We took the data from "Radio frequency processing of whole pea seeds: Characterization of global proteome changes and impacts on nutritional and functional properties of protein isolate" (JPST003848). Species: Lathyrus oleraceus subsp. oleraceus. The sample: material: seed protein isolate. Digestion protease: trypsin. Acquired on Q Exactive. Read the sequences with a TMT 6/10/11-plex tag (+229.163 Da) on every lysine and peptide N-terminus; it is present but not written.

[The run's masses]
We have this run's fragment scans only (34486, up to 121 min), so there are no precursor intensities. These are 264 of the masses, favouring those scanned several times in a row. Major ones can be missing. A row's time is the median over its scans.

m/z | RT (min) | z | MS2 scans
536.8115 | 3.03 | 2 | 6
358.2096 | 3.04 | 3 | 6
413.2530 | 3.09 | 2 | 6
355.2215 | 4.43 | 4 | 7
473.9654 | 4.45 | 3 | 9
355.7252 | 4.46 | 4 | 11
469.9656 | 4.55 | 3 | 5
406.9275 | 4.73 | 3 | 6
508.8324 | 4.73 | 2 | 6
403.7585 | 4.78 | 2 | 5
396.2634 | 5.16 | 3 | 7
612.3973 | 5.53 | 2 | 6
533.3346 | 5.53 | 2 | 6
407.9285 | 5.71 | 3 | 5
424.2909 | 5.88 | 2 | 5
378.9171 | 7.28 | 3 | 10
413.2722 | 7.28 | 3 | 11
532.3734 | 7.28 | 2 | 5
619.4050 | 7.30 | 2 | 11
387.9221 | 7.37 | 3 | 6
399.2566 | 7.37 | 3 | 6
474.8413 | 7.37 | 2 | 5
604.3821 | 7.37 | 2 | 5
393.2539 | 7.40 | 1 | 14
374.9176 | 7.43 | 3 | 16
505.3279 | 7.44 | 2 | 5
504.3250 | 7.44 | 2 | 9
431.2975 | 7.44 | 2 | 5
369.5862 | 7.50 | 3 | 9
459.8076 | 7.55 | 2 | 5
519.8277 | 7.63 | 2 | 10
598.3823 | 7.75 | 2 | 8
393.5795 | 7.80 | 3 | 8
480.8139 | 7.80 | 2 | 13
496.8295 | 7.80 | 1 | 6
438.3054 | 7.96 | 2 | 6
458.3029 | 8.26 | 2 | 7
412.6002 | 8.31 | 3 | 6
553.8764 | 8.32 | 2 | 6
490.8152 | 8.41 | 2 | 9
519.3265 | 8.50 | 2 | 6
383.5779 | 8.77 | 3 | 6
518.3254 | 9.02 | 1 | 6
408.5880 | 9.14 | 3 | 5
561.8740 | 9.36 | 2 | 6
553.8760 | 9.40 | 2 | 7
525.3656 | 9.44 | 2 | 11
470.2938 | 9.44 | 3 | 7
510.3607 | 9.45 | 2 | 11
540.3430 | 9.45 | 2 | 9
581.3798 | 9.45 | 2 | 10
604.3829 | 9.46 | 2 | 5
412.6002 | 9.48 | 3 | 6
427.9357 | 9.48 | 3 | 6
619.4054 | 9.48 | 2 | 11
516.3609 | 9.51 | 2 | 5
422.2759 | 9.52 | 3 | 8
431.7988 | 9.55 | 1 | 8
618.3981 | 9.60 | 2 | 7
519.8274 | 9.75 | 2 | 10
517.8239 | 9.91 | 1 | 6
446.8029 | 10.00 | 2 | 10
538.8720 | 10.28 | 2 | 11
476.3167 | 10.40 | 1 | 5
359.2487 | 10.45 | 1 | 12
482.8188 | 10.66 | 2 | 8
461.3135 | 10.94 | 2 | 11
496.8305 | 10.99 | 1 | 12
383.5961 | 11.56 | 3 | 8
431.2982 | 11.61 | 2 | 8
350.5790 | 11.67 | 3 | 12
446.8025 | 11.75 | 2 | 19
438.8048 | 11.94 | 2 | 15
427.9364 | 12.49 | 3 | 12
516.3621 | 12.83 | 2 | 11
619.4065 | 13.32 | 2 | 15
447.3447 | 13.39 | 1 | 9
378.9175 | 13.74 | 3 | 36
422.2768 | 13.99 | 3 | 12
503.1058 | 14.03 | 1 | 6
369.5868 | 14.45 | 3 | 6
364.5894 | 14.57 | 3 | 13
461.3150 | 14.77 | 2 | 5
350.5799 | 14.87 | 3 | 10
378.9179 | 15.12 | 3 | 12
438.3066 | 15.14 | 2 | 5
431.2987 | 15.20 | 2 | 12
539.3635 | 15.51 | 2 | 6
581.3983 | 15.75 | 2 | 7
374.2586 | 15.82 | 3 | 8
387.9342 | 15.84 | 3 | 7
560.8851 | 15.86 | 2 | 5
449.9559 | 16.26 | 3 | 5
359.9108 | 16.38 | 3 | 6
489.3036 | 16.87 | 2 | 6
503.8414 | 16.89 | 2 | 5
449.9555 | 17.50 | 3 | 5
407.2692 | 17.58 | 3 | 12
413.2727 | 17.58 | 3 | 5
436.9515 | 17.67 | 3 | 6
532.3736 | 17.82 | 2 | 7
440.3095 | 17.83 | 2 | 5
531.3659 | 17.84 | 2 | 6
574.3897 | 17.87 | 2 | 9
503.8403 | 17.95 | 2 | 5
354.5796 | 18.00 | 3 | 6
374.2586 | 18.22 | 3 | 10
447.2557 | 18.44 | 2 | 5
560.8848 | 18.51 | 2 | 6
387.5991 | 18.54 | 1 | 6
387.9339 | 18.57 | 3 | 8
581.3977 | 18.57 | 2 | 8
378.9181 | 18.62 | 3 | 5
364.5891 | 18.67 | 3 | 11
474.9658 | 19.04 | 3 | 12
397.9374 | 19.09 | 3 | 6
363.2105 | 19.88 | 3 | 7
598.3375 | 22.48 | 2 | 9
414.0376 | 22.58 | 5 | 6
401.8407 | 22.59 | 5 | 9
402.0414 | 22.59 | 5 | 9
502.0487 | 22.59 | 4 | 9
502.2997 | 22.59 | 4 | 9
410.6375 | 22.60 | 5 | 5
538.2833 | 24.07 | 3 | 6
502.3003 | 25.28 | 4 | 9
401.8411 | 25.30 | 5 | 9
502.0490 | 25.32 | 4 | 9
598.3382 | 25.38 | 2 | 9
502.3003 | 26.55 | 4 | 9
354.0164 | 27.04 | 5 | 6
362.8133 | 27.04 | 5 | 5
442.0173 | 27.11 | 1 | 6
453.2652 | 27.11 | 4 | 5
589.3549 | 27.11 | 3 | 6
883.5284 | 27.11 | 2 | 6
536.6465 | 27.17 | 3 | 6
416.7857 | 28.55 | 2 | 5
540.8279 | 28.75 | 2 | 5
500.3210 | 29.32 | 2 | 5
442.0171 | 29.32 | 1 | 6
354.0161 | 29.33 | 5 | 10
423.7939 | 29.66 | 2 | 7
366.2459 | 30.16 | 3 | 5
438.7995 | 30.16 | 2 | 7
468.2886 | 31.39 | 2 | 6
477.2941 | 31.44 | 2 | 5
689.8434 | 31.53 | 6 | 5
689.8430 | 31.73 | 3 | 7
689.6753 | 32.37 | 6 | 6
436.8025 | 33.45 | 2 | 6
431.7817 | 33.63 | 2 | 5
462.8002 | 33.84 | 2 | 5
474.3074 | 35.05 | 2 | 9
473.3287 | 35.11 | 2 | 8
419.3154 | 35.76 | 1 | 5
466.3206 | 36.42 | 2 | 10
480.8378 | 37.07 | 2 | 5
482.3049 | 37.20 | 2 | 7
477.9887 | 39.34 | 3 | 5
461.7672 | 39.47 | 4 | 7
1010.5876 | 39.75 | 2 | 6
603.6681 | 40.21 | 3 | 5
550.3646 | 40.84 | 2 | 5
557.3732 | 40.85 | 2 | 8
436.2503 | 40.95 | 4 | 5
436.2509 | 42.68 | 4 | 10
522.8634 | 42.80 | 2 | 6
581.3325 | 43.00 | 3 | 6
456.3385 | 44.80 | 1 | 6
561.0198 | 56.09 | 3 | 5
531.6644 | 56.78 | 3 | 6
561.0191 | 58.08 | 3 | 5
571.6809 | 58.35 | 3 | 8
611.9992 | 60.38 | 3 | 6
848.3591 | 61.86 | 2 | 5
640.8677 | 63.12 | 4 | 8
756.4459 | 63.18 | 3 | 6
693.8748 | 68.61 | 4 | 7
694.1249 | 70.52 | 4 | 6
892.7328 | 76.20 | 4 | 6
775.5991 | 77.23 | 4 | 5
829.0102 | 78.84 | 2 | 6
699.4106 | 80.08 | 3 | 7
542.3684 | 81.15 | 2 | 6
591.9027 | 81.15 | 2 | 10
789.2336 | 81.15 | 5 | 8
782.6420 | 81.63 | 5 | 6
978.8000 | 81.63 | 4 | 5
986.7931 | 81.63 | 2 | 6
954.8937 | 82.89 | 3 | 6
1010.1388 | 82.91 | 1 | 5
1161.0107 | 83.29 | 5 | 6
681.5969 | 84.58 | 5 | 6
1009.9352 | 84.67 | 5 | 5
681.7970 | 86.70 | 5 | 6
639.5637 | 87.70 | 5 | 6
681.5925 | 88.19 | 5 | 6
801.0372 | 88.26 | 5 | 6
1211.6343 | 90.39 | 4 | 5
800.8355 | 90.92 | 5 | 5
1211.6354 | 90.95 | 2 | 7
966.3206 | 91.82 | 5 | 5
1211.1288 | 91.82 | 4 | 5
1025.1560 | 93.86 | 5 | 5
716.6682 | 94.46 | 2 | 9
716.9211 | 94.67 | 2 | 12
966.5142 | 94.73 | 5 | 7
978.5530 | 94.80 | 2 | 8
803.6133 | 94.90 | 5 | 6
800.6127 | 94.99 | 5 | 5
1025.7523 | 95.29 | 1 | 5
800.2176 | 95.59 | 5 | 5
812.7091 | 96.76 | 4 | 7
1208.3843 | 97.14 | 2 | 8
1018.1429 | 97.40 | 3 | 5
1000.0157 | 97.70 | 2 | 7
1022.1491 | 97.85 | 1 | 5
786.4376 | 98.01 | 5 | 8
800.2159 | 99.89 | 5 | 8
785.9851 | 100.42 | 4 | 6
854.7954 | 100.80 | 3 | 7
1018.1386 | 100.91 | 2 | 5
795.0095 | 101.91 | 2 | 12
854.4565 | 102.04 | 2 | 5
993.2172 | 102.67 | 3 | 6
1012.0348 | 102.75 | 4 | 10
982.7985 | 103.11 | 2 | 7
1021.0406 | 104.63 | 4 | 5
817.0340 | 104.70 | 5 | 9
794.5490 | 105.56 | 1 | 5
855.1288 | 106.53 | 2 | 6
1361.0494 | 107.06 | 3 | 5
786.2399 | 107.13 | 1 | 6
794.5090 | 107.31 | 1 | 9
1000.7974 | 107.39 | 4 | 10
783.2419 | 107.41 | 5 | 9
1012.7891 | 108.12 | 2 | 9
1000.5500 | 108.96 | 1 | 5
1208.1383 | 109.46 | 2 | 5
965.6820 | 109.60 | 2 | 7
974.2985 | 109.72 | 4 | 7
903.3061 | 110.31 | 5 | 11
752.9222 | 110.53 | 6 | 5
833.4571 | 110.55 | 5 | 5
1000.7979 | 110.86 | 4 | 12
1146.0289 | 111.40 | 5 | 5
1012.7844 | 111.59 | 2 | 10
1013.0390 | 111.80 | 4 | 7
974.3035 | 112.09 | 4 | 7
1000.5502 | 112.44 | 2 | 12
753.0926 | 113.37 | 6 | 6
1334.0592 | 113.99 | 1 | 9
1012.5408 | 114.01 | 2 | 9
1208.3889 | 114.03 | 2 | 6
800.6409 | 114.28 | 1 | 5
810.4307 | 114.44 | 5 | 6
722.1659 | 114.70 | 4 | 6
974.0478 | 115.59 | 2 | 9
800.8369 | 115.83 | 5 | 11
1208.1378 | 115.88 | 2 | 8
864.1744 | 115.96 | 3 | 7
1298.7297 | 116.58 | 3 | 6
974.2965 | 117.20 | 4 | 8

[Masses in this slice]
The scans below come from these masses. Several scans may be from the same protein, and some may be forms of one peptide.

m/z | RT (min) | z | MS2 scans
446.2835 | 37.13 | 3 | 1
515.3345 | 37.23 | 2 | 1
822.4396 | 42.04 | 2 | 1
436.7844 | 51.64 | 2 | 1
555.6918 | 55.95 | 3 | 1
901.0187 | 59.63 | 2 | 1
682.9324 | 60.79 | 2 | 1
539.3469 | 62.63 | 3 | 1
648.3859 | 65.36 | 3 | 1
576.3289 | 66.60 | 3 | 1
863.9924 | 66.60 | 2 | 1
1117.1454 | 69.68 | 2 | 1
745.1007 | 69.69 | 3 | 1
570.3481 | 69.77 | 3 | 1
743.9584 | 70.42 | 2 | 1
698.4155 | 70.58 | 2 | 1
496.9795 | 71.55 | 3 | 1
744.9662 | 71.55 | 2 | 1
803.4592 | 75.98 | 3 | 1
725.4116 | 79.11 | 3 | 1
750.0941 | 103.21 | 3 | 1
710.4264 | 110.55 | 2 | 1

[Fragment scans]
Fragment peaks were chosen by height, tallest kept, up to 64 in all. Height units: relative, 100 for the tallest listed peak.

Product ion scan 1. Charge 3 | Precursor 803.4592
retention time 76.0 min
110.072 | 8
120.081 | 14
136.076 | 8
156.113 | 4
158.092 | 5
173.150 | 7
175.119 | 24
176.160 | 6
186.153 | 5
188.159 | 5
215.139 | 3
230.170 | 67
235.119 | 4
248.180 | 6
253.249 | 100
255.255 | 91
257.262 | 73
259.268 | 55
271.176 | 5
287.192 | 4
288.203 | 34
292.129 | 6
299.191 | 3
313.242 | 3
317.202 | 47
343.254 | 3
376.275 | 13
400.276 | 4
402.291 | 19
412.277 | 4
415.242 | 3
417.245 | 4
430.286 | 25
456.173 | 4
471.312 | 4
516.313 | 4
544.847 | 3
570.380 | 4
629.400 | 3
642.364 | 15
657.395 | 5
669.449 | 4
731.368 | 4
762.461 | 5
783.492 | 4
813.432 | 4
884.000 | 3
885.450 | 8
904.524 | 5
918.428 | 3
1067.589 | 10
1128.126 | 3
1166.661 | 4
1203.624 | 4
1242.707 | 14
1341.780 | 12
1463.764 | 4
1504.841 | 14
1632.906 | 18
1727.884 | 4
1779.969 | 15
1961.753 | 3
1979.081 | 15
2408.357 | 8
Ions assigned:
175.119 y1 +R
288.203 y2 +I
417.245 y3 +E
516.313 y4 +V
629.400 y5 +I
904.524 y7 +QF
1067.589 y8 +Y
1166.661 y9 +V
762.461 y10^2 +K
884.000 y12^2 +QD
1979.081 y14 +PD
317.202 b1 +S
430.286 b2 +I
642.364 b4 +PD
885.450 b6 +QD
1242.707 b7 +K
1341.780 b8 +V
1504.841 b9 +Y
1632.906 b10 +Q
1779.969 b11 +F
158.092 y1-NH3
271.176 y2-NH3
412.277 b2-H2O
402.291 a2
2408.357 prec
456.173 internal-PDQD
813.432 internal-PDQDK
120.081 imm. F
136.076 imm. Y
230.170 tag ion
Putative peptide: SIPDQDKVYQFIVEIR
Estimated probability: 0.99
Close rivals: none close
From: Glutathione S-transferase (KIW84_010133, A0A9D4YMK6)

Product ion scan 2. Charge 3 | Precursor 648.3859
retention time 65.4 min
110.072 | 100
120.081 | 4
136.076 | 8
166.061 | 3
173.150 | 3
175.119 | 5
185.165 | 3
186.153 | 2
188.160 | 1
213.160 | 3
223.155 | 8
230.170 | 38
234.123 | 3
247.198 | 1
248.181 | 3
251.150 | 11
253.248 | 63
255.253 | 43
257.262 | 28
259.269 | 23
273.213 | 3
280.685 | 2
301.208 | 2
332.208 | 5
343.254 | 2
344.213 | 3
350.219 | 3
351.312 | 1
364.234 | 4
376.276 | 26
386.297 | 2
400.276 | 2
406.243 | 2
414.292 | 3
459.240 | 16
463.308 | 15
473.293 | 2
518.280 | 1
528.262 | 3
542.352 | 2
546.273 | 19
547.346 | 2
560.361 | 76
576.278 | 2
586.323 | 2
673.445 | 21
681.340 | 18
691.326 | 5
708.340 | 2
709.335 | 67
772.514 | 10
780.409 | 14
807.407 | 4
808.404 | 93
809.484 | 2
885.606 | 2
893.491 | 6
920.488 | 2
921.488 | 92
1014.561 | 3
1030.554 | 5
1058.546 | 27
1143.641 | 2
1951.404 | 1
Ions assigned:
376.276 y1 +K
463.308 y2 +S
560.361 y3 +P
280.685 y3^2
673.445 y4 +L
772.514 y5 +V
344.213 b1 +N
459.240 b2 +D
546.273 b3 +S
709.335 b4 +Y
808.404 b5 +V
921.488 b6 +L
1058.546 b7 +H
586.323 b8^2 +L
223.155 y2-H2O^2
542.352 y3-H2O
528.262 b3-H2O
691.326 b4-H2O
518.280 a3
681.340 a4
780.409 a5
893.491 a6
1030.554 a7
185.165 internal-VL-CO
213.160 internal-VL
251.150 internal-LH
350.219 internal-VLH
364.234 internal-LHL
110.072 imm. H
136.076 imm. Y
230.170 tag ion
Putative peptide: NDSYVLHLVLPSK
Estimated probability: 0.99
Close rivals: none close
From: 26S proteasome regulatory subunit 8 A (KIW84_072483, A0A9D4ZXA7)

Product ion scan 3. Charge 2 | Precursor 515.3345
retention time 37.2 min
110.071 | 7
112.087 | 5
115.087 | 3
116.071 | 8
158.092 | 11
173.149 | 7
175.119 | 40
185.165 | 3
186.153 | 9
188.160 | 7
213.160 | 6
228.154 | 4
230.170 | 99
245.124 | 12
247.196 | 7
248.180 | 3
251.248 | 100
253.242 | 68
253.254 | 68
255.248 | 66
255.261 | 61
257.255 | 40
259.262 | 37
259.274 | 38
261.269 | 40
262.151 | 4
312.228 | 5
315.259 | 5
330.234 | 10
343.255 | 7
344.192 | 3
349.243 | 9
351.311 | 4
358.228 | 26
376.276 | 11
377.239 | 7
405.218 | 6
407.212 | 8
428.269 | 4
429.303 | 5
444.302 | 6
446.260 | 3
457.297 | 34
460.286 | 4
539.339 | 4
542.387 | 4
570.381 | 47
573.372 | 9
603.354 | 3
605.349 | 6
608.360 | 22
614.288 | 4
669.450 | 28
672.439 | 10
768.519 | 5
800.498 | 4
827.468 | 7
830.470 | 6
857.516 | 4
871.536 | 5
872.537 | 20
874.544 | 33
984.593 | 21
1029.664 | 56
Ions assigned:
175.119 y1 +R
262.151 y2 +S
460.286 y4 +VV
573.372 y5 +L
672.439 y6 +V
358.228 b1 +Q
457.297 b2 +V
570.381 b3 +L
669.450 b4 +V
768.519 b5 +V
158.092 y1-NH3
245.124 y2-NH3
344.192 y3-NH3
330.234 a1
429.303 a2
542.387 a3
1029.664 prec
312.228 internal-VLV
112.087 imm. R-NH3
230.170 tag ion
Putative peptide: QVLVVSR
Estimated probability: 0.99
Close rivals: none close
From: Enoyl reductase (ER) domain-containing protein (KIW84_046204, A0A9D4XML2)

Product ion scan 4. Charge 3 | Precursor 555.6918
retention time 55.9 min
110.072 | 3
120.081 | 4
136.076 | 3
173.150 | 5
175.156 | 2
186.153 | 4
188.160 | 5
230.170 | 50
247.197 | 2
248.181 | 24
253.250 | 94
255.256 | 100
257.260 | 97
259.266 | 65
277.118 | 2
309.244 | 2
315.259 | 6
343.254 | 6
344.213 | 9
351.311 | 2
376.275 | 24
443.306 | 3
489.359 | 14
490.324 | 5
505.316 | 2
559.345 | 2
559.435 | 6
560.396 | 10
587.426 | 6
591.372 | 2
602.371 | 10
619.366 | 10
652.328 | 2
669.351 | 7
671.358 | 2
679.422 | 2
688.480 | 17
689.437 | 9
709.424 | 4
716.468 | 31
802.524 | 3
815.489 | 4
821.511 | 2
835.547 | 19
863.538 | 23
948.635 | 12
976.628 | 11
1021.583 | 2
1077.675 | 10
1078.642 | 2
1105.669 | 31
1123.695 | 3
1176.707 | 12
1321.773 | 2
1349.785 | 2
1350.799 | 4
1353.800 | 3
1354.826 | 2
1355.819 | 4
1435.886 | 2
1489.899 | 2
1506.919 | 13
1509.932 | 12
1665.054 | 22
Ions assigned:
376.275 y1 +K
489.359 y2 +L
560.396 y3 +A
689.437 y4 +E
802.524 y5 +I
1078.642 y7 +EF
587.426 b1 +K
716.468 b2 +E
863.538 b3 +F
976.628 b4 +I
1105.669 b5 +E
1176.707 b6 +A
559.435 a1
688.480 a2
835.547 a3
1077.675 a5
1665.054 prec
120.081 imm. F
230.170 tag ion
Putative peptide: KEFIEALK
Estimated probability: 0.99
Close rivals: none close
From: Glutathione S-transferase (KIW84_010133, A0A9D4YMK6)

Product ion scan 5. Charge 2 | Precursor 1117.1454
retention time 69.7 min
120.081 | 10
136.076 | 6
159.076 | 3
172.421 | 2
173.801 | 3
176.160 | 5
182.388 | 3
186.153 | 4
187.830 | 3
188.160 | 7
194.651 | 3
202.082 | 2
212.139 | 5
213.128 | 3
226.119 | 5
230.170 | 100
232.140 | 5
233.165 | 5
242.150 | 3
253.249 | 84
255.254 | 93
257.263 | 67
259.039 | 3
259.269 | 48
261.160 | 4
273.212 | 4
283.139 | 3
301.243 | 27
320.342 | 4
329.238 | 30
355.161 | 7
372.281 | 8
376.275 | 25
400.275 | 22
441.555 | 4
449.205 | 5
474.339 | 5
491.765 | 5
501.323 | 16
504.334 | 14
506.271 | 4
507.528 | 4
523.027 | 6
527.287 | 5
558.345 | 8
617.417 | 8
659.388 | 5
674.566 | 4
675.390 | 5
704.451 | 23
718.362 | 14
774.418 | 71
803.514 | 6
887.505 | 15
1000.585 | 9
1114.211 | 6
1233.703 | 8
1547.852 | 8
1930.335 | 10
Ions assigned:
376.275 y1 +K
504.334 y2 +Q
617.417 y3 +L
704.451 y4 +S
803.514 y5 +V
1233.703 y10
329.238 b1 +V
400.275 b2 +A
501.323 b3 +T
558.345 b4 +G
659.388 b5 +T
774.418 b6 +D
887.505 b7 +I
1000.585 b8 +L
301.243 a1
372.281 a2
230.170 tag ion
Putative peptide: VATGTDILSAASNVSLQK
Estimated probability: 0.99
Close rivals: none close
From: Glutaredoxin-dependent peroxiredoxin (prx, Q6KBB1)

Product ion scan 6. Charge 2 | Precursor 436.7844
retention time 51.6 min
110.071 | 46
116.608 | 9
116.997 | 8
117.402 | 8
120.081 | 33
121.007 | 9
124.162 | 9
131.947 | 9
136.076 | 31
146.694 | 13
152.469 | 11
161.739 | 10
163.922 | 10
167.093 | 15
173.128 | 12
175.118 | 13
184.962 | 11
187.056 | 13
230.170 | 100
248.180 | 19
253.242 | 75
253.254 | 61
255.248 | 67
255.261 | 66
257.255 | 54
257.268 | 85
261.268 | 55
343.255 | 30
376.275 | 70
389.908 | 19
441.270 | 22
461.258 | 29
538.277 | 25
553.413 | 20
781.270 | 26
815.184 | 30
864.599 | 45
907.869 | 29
Ions assigned: none
Putative peptide: none found

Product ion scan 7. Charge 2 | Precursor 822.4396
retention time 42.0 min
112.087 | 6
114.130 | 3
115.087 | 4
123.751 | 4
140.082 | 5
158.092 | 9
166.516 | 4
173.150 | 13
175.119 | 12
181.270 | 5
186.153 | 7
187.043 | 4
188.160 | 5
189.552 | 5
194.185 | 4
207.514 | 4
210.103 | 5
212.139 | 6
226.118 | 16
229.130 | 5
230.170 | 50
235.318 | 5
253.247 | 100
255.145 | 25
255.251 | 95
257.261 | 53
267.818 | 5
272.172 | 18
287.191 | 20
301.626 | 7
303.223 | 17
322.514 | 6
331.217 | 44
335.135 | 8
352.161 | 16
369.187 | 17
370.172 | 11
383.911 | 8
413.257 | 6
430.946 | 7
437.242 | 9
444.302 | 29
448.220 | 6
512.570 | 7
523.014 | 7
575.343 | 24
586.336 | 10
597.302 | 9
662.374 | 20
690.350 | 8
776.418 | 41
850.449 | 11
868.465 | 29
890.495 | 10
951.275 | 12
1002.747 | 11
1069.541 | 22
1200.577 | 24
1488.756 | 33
Ions assigned:
175.119 y1 +R
272.172 y2 +P
586.336 y5 +SIN
868.465 y8 +PQG
1069.541 y10 +SN
1200.577 y11 +M
331.217 b1 +T
444.302 b2 +L
575.343 b3 +M
662.374 b4 +S
776.418 b5 +N
158.092 y1-NH3
255.145 y2-NH3
369.187 y3-NH3
850.449 y8-H2O
303.223 a1
370.172 internal-PQGS
597.302 internal-PQGSIN
112.087 imm. R-NH3
230.170 tag ion
Putative peptide: TLMSNPQGSINPR
Estimated probability: 0.99
Close rivals: none close
From: Enoyl reductase (ER) domain-containing protein (KIW84_046204, A0A9D4XML2)

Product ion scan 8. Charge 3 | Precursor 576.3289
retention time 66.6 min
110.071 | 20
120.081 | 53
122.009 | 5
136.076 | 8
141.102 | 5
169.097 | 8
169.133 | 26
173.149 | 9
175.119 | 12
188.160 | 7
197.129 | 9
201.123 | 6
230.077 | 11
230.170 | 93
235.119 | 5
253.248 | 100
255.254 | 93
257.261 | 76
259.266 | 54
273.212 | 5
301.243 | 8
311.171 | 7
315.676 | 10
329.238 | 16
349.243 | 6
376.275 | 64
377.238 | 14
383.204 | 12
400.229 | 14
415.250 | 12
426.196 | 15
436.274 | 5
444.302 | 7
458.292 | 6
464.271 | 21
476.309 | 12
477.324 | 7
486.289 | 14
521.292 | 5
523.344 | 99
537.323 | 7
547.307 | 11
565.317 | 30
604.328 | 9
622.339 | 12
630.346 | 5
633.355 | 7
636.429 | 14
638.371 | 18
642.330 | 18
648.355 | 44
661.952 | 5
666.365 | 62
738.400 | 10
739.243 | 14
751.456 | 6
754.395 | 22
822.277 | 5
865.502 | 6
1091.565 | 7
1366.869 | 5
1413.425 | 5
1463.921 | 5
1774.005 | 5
Ions assigned:
376.275 y1 +K
523.344 y2 +F
636.429 y3 +I
751.456 y4 +D
865.502 y5 +N
377.238 b1 +F
464.271 b2 +S
565.317 b3 +T
666.365 b4 +T
1091.565 b8
547.307 b3-H2O
648.355 b4-H2O
349.243 a1
436.274 a2
537.323 a3
638.371 a4
311.171 internal-PVN
426.196 internal-PVND
120.081 imm. F
230.170 tag ion
Putative peptide: FSTTPVNDIFK
Estimated probability: 0.99
Close rivals: none close
From: Glutaredoxin-dependent peroxiredoxin (prx, Q6KBB1)

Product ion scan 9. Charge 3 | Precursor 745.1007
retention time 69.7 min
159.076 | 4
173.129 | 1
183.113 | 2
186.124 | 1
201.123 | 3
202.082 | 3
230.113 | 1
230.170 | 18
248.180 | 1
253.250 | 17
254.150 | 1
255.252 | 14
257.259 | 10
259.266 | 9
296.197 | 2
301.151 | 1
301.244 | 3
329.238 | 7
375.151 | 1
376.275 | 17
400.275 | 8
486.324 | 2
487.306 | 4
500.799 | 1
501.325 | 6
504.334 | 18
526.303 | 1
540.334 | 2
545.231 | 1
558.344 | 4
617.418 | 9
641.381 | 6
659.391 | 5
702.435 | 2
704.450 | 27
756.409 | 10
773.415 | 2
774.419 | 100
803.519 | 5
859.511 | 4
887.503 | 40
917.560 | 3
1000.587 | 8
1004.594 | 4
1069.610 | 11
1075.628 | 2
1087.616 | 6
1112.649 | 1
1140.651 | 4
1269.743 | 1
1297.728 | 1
Same neutral mass as scan 5, in a different charge state and at about the same time. Shared peaks include scan 5's b6, b7, b8, y1, y2, y3, y4 and y5.
Ions assigned:
376.275 y1 +K
504.334 y2 +Q
617.418 y3 +L
704.450 y4 +S
803.519 y5 +V
917.560 y6 +N
1004.594 y7 +S
1075.628 y8 +A
329.238 b1 +V
400.275 b2 +A
501.325 b3 +T
558.344 b4 +G
659.391 b5 +T
774.419 b6 +D
887.503 b7 +I
1000.587 b8 +L
1087.616 b9 +S
486.324 y2-H2O
487.306 y2-NH3
540.334 b4-H2O
641.381 b5-H2O
756.409 b6-H2O
1069.610 b9-H2O
1140.651 b10-H2O
301.244 a1
859.511 a7
159.076 internal-TG
173.129 internal-LS-CO
183.113 internal-LS-H2O
201.123 internal-LS
202.082 internal-SN
230.113 internal-ATG
301.151 internal-SNV
375.151 internal-TGTD
230.170 tag ion
Putative peptide: VATGTDILSAASNVSLQK
Estimated probability: 0.99
Close rivals: none close
From: Glutaredoxin-dependent peroxiredoxin (prx, Q6KBB1)

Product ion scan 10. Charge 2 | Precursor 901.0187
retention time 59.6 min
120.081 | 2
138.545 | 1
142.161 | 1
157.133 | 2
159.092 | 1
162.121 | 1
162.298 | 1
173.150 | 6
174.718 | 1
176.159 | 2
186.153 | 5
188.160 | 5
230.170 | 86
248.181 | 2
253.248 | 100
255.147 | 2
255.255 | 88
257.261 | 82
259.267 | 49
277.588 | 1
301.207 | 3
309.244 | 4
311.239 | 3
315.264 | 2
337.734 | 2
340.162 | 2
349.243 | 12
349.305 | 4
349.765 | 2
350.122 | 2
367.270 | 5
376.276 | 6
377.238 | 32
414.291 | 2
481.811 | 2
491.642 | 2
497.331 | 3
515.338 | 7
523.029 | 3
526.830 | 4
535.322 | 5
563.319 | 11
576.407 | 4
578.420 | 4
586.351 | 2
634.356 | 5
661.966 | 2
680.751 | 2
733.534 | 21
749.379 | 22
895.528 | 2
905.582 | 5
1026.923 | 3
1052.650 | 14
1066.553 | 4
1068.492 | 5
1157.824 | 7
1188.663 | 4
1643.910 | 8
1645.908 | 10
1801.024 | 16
Ions assigned:
376.276 y1 +K
733.534 y2 +K
905.582 y4 +GD
1052.650 y5 +F
526.830 y5^2
377.238 b1 +F
563.319 b2 +W
634.356 b3 +A
749.379 b4 +D
1068.492 b7 +FGD
349.243 a1
535.322 a2
1801.024 prec
120.081 imm. F
159.092 imm. W
230.170 tag ion
Putative peptide: FWADFGDKK
Estimated probability: 0.99
Close rivals: none close
From: Glutathione S-transferase (KIW84_010133, A0A9D4YMK6)

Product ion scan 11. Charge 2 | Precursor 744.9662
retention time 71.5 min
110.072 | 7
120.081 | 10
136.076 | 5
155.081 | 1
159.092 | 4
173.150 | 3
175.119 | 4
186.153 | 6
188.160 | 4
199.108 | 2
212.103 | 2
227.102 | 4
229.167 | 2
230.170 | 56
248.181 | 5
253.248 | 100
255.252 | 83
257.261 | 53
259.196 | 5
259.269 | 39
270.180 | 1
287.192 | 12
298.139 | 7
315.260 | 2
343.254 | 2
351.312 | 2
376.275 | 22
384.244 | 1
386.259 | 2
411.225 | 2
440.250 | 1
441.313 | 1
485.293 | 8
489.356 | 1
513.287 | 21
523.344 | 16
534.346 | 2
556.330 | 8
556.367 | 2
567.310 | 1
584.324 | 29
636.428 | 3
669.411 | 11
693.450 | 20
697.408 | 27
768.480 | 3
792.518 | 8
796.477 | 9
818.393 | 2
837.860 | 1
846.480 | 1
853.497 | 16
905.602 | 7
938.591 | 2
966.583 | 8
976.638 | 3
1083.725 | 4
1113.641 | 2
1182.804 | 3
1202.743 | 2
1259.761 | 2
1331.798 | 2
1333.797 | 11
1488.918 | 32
Ions assigned:
376.275 y1 +K
523.344 y2 +F
636.428 y3 +I
693.450 y4 +G
792.518 y5 +V
905.602 y6 +L
976.638 y7 +A
1202.743 y9 +PE
287.192 b1 +G
384.244 b2 +P
513.287 b3 +E
584.324 b4 +A
697.408 b5 +L
796.477 b6 +V
853.497 b7 +G
966.583 b8 +I
1113.641 b9 +F
259.196 a1
485.293 a3
556.330 a4
669.411 a5
768.480 a6
938.591 a8
1488.918 prec
270.180 internal-LVG
298.139 internal-PEA
411.225 internal-PEAL
567.310 internal-PEALVG
120.081 imm. F
230.170 tag ion
Putative peptide: GPEALVGIFK
Estimated probability: 0.99
Close rivals: none close
From: Enoyl reductase (ER) domain-containing protein (KIW84_046204, A0A9D4XML2)

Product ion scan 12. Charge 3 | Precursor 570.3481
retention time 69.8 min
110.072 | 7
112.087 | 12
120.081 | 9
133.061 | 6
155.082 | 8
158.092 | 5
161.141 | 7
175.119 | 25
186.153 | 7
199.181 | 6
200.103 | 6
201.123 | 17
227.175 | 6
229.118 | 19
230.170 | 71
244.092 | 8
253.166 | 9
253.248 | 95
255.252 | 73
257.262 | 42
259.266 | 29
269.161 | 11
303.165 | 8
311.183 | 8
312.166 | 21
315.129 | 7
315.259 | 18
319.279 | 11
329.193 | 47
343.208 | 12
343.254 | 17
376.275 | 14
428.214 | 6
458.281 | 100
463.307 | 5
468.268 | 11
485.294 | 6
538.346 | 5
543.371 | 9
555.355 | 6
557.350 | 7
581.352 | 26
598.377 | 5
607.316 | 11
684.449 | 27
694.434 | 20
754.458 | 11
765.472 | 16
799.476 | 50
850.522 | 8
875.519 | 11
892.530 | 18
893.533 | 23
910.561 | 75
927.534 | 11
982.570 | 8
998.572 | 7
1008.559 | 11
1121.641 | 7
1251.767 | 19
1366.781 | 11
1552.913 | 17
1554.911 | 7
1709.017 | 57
Ions assigned:
175.119 y1 +R
329.193 y3 +PG
485.294 y4 +R
598.377 y5 +L
910.561 y8 +QAL
1366.781 y12
343.254 b1 +I
458.281 b2 +D
684.449 b4 +IL
799.476 b5 +D
927.534 b6 +Q
998.572 b7 +A
158.092 y1-NH3
311.183 y3-H2O
312.166 y3-NH3
468.268 y4-NH3
581.352 y5-NH3
694.434 y6-NH3
765.472 y7-NH3
893.533 y8-NH3
1008.559 y9-NH3
1121.641 y10-NH3
315.259 a1
543.371 a3
1709.017 prec
155.082 internal-PG
199.181 internal-IL-CO
200.103 internal-QA
201.123 internal-DI-CO
227.175 internal-IL
229.118 internal-DI
244.092 internal-DQ
315.129 internal-DQA
428.214 internal-LDQA
112.087 imm. R-NH3
230.170 tag ion
Putative peptide: IDILDQALLRPGR
Estimated probability: 0.99
Close rivals: none close
From: 26S proteasome regulatory subunit 8 A (KIW84_072483, A0A9D4ZXA7)

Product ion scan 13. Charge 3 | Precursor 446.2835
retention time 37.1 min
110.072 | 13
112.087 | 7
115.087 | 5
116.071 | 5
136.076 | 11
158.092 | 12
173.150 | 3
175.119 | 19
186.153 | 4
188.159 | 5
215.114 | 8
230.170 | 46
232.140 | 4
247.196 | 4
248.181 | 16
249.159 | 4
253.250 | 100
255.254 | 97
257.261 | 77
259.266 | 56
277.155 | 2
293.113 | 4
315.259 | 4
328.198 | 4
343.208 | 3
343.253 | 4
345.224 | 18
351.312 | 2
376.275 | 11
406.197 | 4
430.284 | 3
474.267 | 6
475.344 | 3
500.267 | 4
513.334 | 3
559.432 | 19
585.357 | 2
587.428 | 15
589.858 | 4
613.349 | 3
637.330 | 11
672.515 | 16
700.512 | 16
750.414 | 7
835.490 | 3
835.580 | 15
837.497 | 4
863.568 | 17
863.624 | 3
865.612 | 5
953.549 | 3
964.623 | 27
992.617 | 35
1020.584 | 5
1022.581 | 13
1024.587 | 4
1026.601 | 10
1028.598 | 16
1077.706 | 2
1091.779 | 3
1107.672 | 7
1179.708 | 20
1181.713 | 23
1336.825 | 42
Ions assigned:
175.119 y1 +R
232.140 y2 +G
345.224 y3 +I
474.267 y4 +E
637.330 y5 +Y
750.414 y6 +I
587.428 b1 +K
700.512 b2 +I
863.568 b3 +Y
992.617 b4 +E
158.092 y1-NH3
215.114 y2-NH3
328.198 y3-NH3
559.432 a1
672.515 a2
835.580 a3
964.623 a4
406.197 internal-IYE
112.087 imm. R-NH3
136.076 imm. Y
230.170 tag ion
Putative peptide: KIYEIGR
Estimated probability: 0.99
Close rivals: none close
From: Glutathione S-transferase (KIW84_010133, A0A9D4YMK6)

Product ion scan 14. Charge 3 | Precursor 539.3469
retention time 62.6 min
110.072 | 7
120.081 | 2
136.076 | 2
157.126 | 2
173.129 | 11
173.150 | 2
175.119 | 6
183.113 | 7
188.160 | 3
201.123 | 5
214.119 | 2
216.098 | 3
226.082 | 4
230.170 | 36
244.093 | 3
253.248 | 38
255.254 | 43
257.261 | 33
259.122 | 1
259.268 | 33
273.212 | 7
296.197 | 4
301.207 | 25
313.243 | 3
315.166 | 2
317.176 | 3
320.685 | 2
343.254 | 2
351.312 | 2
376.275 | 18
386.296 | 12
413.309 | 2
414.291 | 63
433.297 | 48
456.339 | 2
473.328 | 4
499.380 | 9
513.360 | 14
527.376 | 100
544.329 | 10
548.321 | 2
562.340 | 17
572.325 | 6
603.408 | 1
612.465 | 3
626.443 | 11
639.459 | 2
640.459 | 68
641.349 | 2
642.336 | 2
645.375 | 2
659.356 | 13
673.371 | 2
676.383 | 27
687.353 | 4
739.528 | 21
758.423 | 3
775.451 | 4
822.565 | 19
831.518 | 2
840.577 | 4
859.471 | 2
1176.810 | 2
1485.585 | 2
Ions assigned:
376.275 y1 +K
433.297 y2 +G
603.408 y4 +GL
301.207 b1 +A
414.291 b2 +L
527.376 b3 +L
273.212 a1
386.296 a2
499.380 a3
230.170 tag ion
Putative peptide: ALLRGATTGLGK
Estimated probability: 0.55
Close rivals: something else, probability 0.45
From: Uncharacterized protein (KIW84_043493, A0A9D5AP66), if the peptide is right

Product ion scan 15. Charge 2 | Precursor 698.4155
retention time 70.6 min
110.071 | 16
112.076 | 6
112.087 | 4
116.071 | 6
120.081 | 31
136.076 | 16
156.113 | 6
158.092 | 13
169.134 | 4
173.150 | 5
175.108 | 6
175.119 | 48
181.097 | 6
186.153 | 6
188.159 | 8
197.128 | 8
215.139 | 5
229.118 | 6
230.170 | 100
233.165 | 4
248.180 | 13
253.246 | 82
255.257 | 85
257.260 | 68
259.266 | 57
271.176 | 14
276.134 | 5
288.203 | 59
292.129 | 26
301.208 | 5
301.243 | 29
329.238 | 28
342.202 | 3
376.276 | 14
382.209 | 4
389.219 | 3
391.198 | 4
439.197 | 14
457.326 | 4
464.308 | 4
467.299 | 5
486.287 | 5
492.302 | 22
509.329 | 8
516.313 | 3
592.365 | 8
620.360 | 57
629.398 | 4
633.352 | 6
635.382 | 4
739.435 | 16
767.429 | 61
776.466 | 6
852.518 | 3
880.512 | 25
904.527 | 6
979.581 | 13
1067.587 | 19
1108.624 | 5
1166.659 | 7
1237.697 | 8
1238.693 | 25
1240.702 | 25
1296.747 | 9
Relative to scan 1, this peptide measures about 1012.54 Da lighter. Recurring here: scan 1's y1, y2, y4, y5, y7 and y8. Moved by the same mass: scan 1's b8 to 329.238 (b1 here), b9 to 492.302 (b2 here), b10 to 620.360 (b3 here), b11 to 767.429 (b4 here).
Ions assigned:
175.119 y1 +R
288.203 y2 +I
516.313 y4 +VE
629.398 y5 +I
776.466 y6 +F
904.527 y7 +Q
1067.587 y8 +Y
329.238 b1 +V
492.302 b2 +Y
620.360 b3 +Q
767.429 b4 +F
880.512 b5 +I
979.581 b6 +V
1108.624 b7 +E
158.092 y1-NH3
271.176 y2-NH3
301.243 a1
464.308 a2
592.365 a3
739.435 a4
852.518 a5
229.118 internal-VE
276.134 internal-QF
292.129 internal-YQ
342.202 internal-IVE
389.219 internal-QFI
439.197 internal-YQF
112.087 imm. R-NH3
120.081 imm. F
136.076 imm. Y
230.170 tag ion
Putative peptide: VYQFIVEIR
Estimated probability: 0.99
Close rivals: none close
From: Glutathione S-transferase (KIW84_010133, A0A9D4YMK6)

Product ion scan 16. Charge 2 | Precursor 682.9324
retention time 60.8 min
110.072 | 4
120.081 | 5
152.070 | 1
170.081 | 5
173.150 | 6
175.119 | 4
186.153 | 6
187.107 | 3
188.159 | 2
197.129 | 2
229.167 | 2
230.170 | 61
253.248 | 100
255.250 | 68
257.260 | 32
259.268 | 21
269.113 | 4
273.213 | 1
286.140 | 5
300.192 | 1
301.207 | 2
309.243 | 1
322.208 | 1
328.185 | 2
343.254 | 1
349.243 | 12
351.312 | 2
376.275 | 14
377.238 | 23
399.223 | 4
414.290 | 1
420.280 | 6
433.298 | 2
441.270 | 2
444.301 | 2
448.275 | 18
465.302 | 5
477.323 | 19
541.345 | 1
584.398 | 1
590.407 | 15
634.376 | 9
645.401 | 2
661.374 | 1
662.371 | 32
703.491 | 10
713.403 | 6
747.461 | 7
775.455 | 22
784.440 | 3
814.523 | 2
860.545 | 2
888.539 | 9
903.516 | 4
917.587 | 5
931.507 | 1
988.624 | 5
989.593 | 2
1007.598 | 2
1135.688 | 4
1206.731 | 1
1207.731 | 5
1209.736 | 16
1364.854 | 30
Ions assigned: none
Putative peptide: none found

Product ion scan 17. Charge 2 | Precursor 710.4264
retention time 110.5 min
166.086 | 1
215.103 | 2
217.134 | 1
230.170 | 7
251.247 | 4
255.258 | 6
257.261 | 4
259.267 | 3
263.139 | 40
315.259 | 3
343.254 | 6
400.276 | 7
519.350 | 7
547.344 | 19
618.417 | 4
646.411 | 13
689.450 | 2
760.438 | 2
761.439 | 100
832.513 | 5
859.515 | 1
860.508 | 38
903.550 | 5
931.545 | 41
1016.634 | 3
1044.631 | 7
Ions assigned:
166.086 y1 +F
263.139 y2 +P
343.254 b1 +L
400.276 b2 +G
547.344 b3 +F
646.411 b4 +V
761.439 b5 +D
860.508 b6 +V
931.545 b7 +A
1044.631 b8 +L
315.259 a1
519.350 a3
618.417 a4
832.513 a6
903.550 a7
1016.634 a8
215.103 internal-VD
230.170 tag ion
Putative peptide: LGFVDVALIPF
Estimated probability: 0.99
Close rivals: none close
From: Glutathione S-transferase (KIW84_010133, A0A9D4YMK6)

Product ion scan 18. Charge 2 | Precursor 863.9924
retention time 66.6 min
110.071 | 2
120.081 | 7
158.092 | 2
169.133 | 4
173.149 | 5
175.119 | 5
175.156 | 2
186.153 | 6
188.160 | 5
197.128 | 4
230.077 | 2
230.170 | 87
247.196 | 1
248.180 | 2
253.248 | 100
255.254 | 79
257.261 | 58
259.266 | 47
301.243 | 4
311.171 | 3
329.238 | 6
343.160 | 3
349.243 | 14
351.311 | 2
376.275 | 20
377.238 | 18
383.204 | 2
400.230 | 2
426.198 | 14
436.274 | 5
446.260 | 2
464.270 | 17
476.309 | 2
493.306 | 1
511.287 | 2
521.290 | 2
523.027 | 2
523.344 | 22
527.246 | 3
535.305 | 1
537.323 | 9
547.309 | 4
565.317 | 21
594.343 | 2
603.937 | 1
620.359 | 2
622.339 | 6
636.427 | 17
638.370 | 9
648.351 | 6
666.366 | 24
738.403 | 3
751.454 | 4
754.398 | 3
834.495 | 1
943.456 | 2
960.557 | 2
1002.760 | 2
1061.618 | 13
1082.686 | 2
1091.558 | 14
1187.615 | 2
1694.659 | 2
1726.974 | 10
The same neutral mass as scan 8, in a different charge state and at about the same time. The peaks in common include scan 8's b2, b3, b4, b8, y1, y2, y3 and y4.
Ions assigned:
376.275 y1 +K
523.344 y2 +F
636.427 y3 +I
751.454 y4 +D
1061.618 y7 +PVN
377.238 b1 +F
464.270 b2 +S
565.317 b3 +T
666.366 b4 +T
1091.558 b8
446.260 b2-H2O
547.309 b3-H2O
648.351 b4-H2O
1187.615 b9-NH3
349.243 a1
436.274 a2
537.323 a3
638.370 a4
1726.974 prec
311.171 internal-PVN
343.160 internal-NDI
426.198 internal-PVND
120.081 imm. F
230.170 tag ion
Putative peptide: FSTTPVNDIFK
Estimated probability: 0.99
Close rivals: none close
From: Glutaredoxin-dependent peroxiredoxin (prx, Q6KBB1)

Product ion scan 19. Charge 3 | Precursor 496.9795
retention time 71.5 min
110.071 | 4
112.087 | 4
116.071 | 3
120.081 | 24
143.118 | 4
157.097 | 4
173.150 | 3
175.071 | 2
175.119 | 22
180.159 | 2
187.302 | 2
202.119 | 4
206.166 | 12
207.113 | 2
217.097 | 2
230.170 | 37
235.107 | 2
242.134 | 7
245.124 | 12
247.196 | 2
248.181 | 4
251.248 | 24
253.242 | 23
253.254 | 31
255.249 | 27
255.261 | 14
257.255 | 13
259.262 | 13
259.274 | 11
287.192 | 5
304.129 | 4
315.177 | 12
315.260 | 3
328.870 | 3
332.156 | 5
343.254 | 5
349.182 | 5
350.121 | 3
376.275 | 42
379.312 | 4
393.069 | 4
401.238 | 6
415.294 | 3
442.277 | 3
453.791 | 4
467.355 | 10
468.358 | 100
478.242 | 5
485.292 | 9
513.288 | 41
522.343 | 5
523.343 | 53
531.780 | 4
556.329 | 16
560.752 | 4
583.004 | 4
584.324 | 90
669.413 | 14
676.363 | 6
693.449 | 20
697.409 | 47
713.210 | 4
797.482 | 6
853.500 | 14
Same neutral mass as scan 11, in a different charge state and at about the same time. Recurring here: that scan's b1, b3, b4, b5, b7, y1, y2 and y4.
Ions assigned:
376.275 y1 +K
523.343 y2 +F
693.449 y4 +GI
287.192 b1 +G
513.288 b3 +PE
584.324 b4 +A
697.409 b5 +L
853.500 b7 +VG
485.292 a3
556.329 a4
669.413 a5
120.081 imm. F
230.170 tag ion
Putative peptide: GPEALVGIFK
Estimated probability: 0.99
Close rivals: none close
From: Enoyl reductase (ER) domain-containing protein (KIW84_046204, A0A9D4XML2)

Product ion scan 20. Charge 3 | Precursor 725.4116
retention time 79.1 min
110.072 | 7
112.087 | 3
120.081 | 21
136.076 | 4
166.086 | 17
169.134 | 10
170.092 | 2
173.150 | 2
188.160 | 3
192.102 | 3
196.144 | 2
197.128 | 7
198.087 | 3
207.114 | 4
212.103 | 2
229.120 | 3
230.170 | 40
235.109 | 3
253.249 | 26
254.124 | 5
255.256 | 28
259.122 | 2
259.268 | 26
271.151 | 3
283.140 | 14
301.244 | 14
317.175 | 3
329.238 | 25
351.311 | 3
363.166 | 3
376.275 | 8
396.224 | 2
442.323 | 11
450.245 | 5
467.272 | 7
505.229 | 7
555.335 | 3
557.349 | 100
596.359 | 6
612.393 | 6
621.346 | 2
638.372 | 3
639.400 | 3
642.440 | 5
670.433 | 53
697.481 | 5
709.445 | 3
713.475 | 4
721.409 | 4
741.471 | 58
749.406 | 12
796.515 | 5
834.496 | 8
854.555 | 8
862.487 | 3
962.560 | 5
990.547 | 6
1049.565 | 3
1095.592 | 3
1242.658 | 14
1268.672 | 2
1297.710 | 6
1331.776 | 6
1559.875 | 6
Ions assigned: none
Putative peptide: not identified

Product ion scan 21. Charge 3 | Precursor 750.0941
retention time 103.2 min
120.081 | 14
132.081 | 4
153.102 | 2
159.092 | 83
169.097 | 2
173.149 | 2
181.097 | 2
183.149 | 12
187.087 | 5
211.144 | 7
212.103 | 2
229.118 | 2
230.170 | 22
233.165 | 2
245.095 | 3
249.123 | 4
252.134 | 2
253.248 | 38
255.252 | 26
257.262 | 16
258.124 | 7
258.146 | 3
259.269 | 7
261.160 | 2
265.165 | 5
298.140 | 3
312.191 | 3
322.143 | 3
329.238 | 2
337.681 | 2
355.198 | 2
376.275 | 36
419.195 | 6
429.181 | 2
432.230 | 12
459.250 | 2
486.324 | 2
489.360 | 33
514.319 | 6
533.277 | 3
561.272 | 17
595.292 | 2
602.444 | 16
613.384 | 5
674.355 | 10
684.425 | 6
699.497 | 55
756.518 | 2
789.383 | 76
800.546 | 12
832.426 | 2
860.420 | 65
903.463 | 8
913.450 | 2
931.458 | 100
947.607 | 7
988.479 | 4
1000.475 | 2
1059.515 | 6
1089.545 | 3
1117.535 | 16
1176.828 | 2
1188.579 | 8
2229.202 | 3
Ions assigned:
376.275 y1 +K
489.360 y2 +L
602.444 y3 +L
699.497 y4 +P
800.546 y5 +T
947.607 y6 +F
432.230 b2 +SD
561.272 b3 +E
674.355 b4 +L
789.383 b5 +D
860.420 b6 +A
931.458 b7 +A
1117.535 b8 +W
1188.579 b9 +A
913.450 b7-H2O
533.277 a3
832.426 a6
903.463 a7
1089.545 a8
183.149 internal-PL-CO
211.144 internal-PL
229.118 internal-LD
233.165 internal-LF-CO
249.123 internal-FT
258.124 internal-AW
261.160 internal-LF
312.191 internal-TPL
120.081 imm. F
159.092 imm. W
230.170 tag ion
Putative peptide: SDELDAAWALFTPLLK
Estimated probability: 0.99
Close rivals: none close
From: a variant or close relative of Glucose-6-phosphate 1-dehydrogenase (KIW84_035667, A0A9D4Y6P6)

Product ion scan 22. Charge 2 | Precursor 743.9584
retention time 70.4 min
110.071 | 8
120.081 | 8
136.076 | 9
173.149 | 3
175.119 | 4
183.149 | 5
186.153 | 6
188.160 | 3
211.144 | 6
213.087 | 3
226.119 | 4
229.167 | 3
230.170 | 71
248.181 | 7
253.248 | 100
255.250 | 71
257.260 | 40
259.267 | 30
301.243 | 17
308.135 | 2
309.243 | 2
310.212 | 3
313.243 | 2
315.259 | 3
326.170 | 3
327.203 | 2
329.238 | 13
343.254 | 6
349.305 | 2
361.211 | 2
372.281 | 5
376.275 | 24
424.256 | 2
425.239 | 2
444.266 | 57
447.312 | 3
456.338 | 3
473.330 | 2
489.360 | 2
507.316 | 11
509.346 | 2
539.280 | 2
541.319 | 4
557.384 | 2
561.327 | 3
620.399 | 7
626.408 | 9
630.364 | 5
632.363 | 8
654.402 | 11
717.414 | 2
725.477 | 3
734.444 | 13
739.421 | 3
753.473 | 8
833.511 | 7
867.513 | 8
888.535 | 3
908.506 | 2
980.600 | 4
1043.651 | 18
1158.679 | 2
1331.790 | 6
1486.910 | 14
Ions assigned:
376.275 y1 +K
507.316 y2 +M
620.399 y3 +L
734.444 y4 +N
833.511 y5 +V
1043.651 y7 +PL
1158.679 y8 +D
329.238 b1 +V
444.266 b2 +D
541.319 b3 +P
654.402 b4 +L
753.473 b5 +V
867.513 b6 +N
980.600 b7 +L
717.414 y4-NH3
301.243 a1
626.408 a4
725.477 a5
1486.910 prec
310.212 internal-PLV
326.170 internal-DPL
327.203 internal-LVN
424.256 internal-PLVN
425.239 internal-DPLV
230.170 tag ion
Putative peptide: VDPLVNLMK
Estimated probability: 0.99
Close rivals: none close
From: 26S proteasome regulatory subunit 8 A (KIW84_072483, A0A9D4ZXA7)

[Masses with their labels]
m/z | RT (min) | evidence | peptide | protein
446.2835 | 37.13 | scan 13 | KIYEIGR | Glutathione S-transferase (A0A9D4YMK6)
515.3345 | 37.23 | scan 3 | QVLVVSR | Enoyl reductase (ER) domain-containing protein (A0A9D4XML2)
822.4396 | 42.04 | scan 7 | TLMSNPQGSINPR | Enoyl reductase (ER) domain-containing protein (A0A9D4XML2)
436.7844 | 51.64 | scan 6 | not assigned | -
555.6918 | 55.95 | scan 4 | KEFIEALK | Glutathione S-transferase (A0A9D4YMK6)
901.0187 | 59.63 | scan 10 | FWADFGDKK | Glutathione S-transferase (A0A9D4YMK6)
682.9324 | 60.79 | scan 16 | not assigned | -
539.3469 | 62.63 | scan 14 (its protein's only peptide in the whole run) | ALLRGATTGLGK (uncertain) | Uncharacterized protein (A0A9D5AP66), if the peptide is right (rests on one peptide)
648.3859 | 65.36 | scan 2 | NDSYVLHLVLPSK | 26S proteasome regulatory subunit 8 A (A0A9D4ZXA7)
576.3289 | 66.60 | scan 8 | FSTTPVNDIFK | prx
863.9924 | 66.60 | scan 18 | FSTTPVNDIFK | prx
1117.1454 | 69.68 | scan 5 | VATGTDILSAASNVSLQK | prx
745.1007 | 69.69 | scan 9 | VATGTDILSAASNVSLQK | prx
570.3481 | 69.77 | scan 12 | IDILDQALLRPGR | 26S proteasome regulatory subunit 8 A (A0A9D4ZXA7)
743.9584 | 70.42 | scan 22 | VDPLVNLMK | 26S proteasome regulatory subunit 8 A (A0A9D4ZXA7)
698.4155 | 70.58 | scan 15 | VYQFIVEIR | Glutathione S-transferase (A0A9D4YMK6)
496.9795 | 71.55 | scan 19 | GPEALVGIFK | Enoyl reductase (ER) domain-containing protein (A0A9D4XML2)
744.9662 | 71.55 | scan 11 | GPEALVGIFK | Enoyl reductase (ER) domain-containing protein (A0A9D4XML2)
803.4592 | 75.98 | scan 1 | SIPDQDKVYQFIVEIR | Glutathione S-transferase (A0A9D4YMK6)
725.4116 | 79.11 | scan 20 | not assigned | -
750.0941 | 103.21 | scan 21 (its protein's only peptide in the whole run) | SDELDAAWALFTPLLK | a variant or close relative of Glucose-6-phosphate 1-dehydrogenase (A0A9D4Y6P6) (rests on one peptide)
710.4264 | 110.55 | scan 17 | LGFVDVALIPF | Glutathione S-transferase (A0A9D4YMK6)

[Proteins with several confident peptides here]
- Scans 1, 4, 10, 13, 15 and 17: 6 peptides of Glutathione S-transferase (KIW84_010133, A0A9D4YMK6). These scans cover residues 97-111, 126-133, 150-160 and 198-213 of its 219 residues.
- Scans 2, 12 and 22: 3 peptides of 26S proteasome regulatory subunit 8 A (KIW84_072483, A0A9D4ZXA7). These scans cover residues 128-149 and 309-321 of its 417 residues.
- Scans 3, 7, 11 and 19: 3 peptides of Enoyl reductase (ER) domain-containing protein (KIW84_046204, A0A9D4XML2). These scans cover residues 58-70, 321-330 and 337-343 of its 344 residues.
- Scans 5, 8, 9 and 18: 2 peptides of Glutaredoxin-dependent peroxiredoxin (prx, Q6KBB1). These scans cover residues 31-48 and 60-70 of its 199 residues.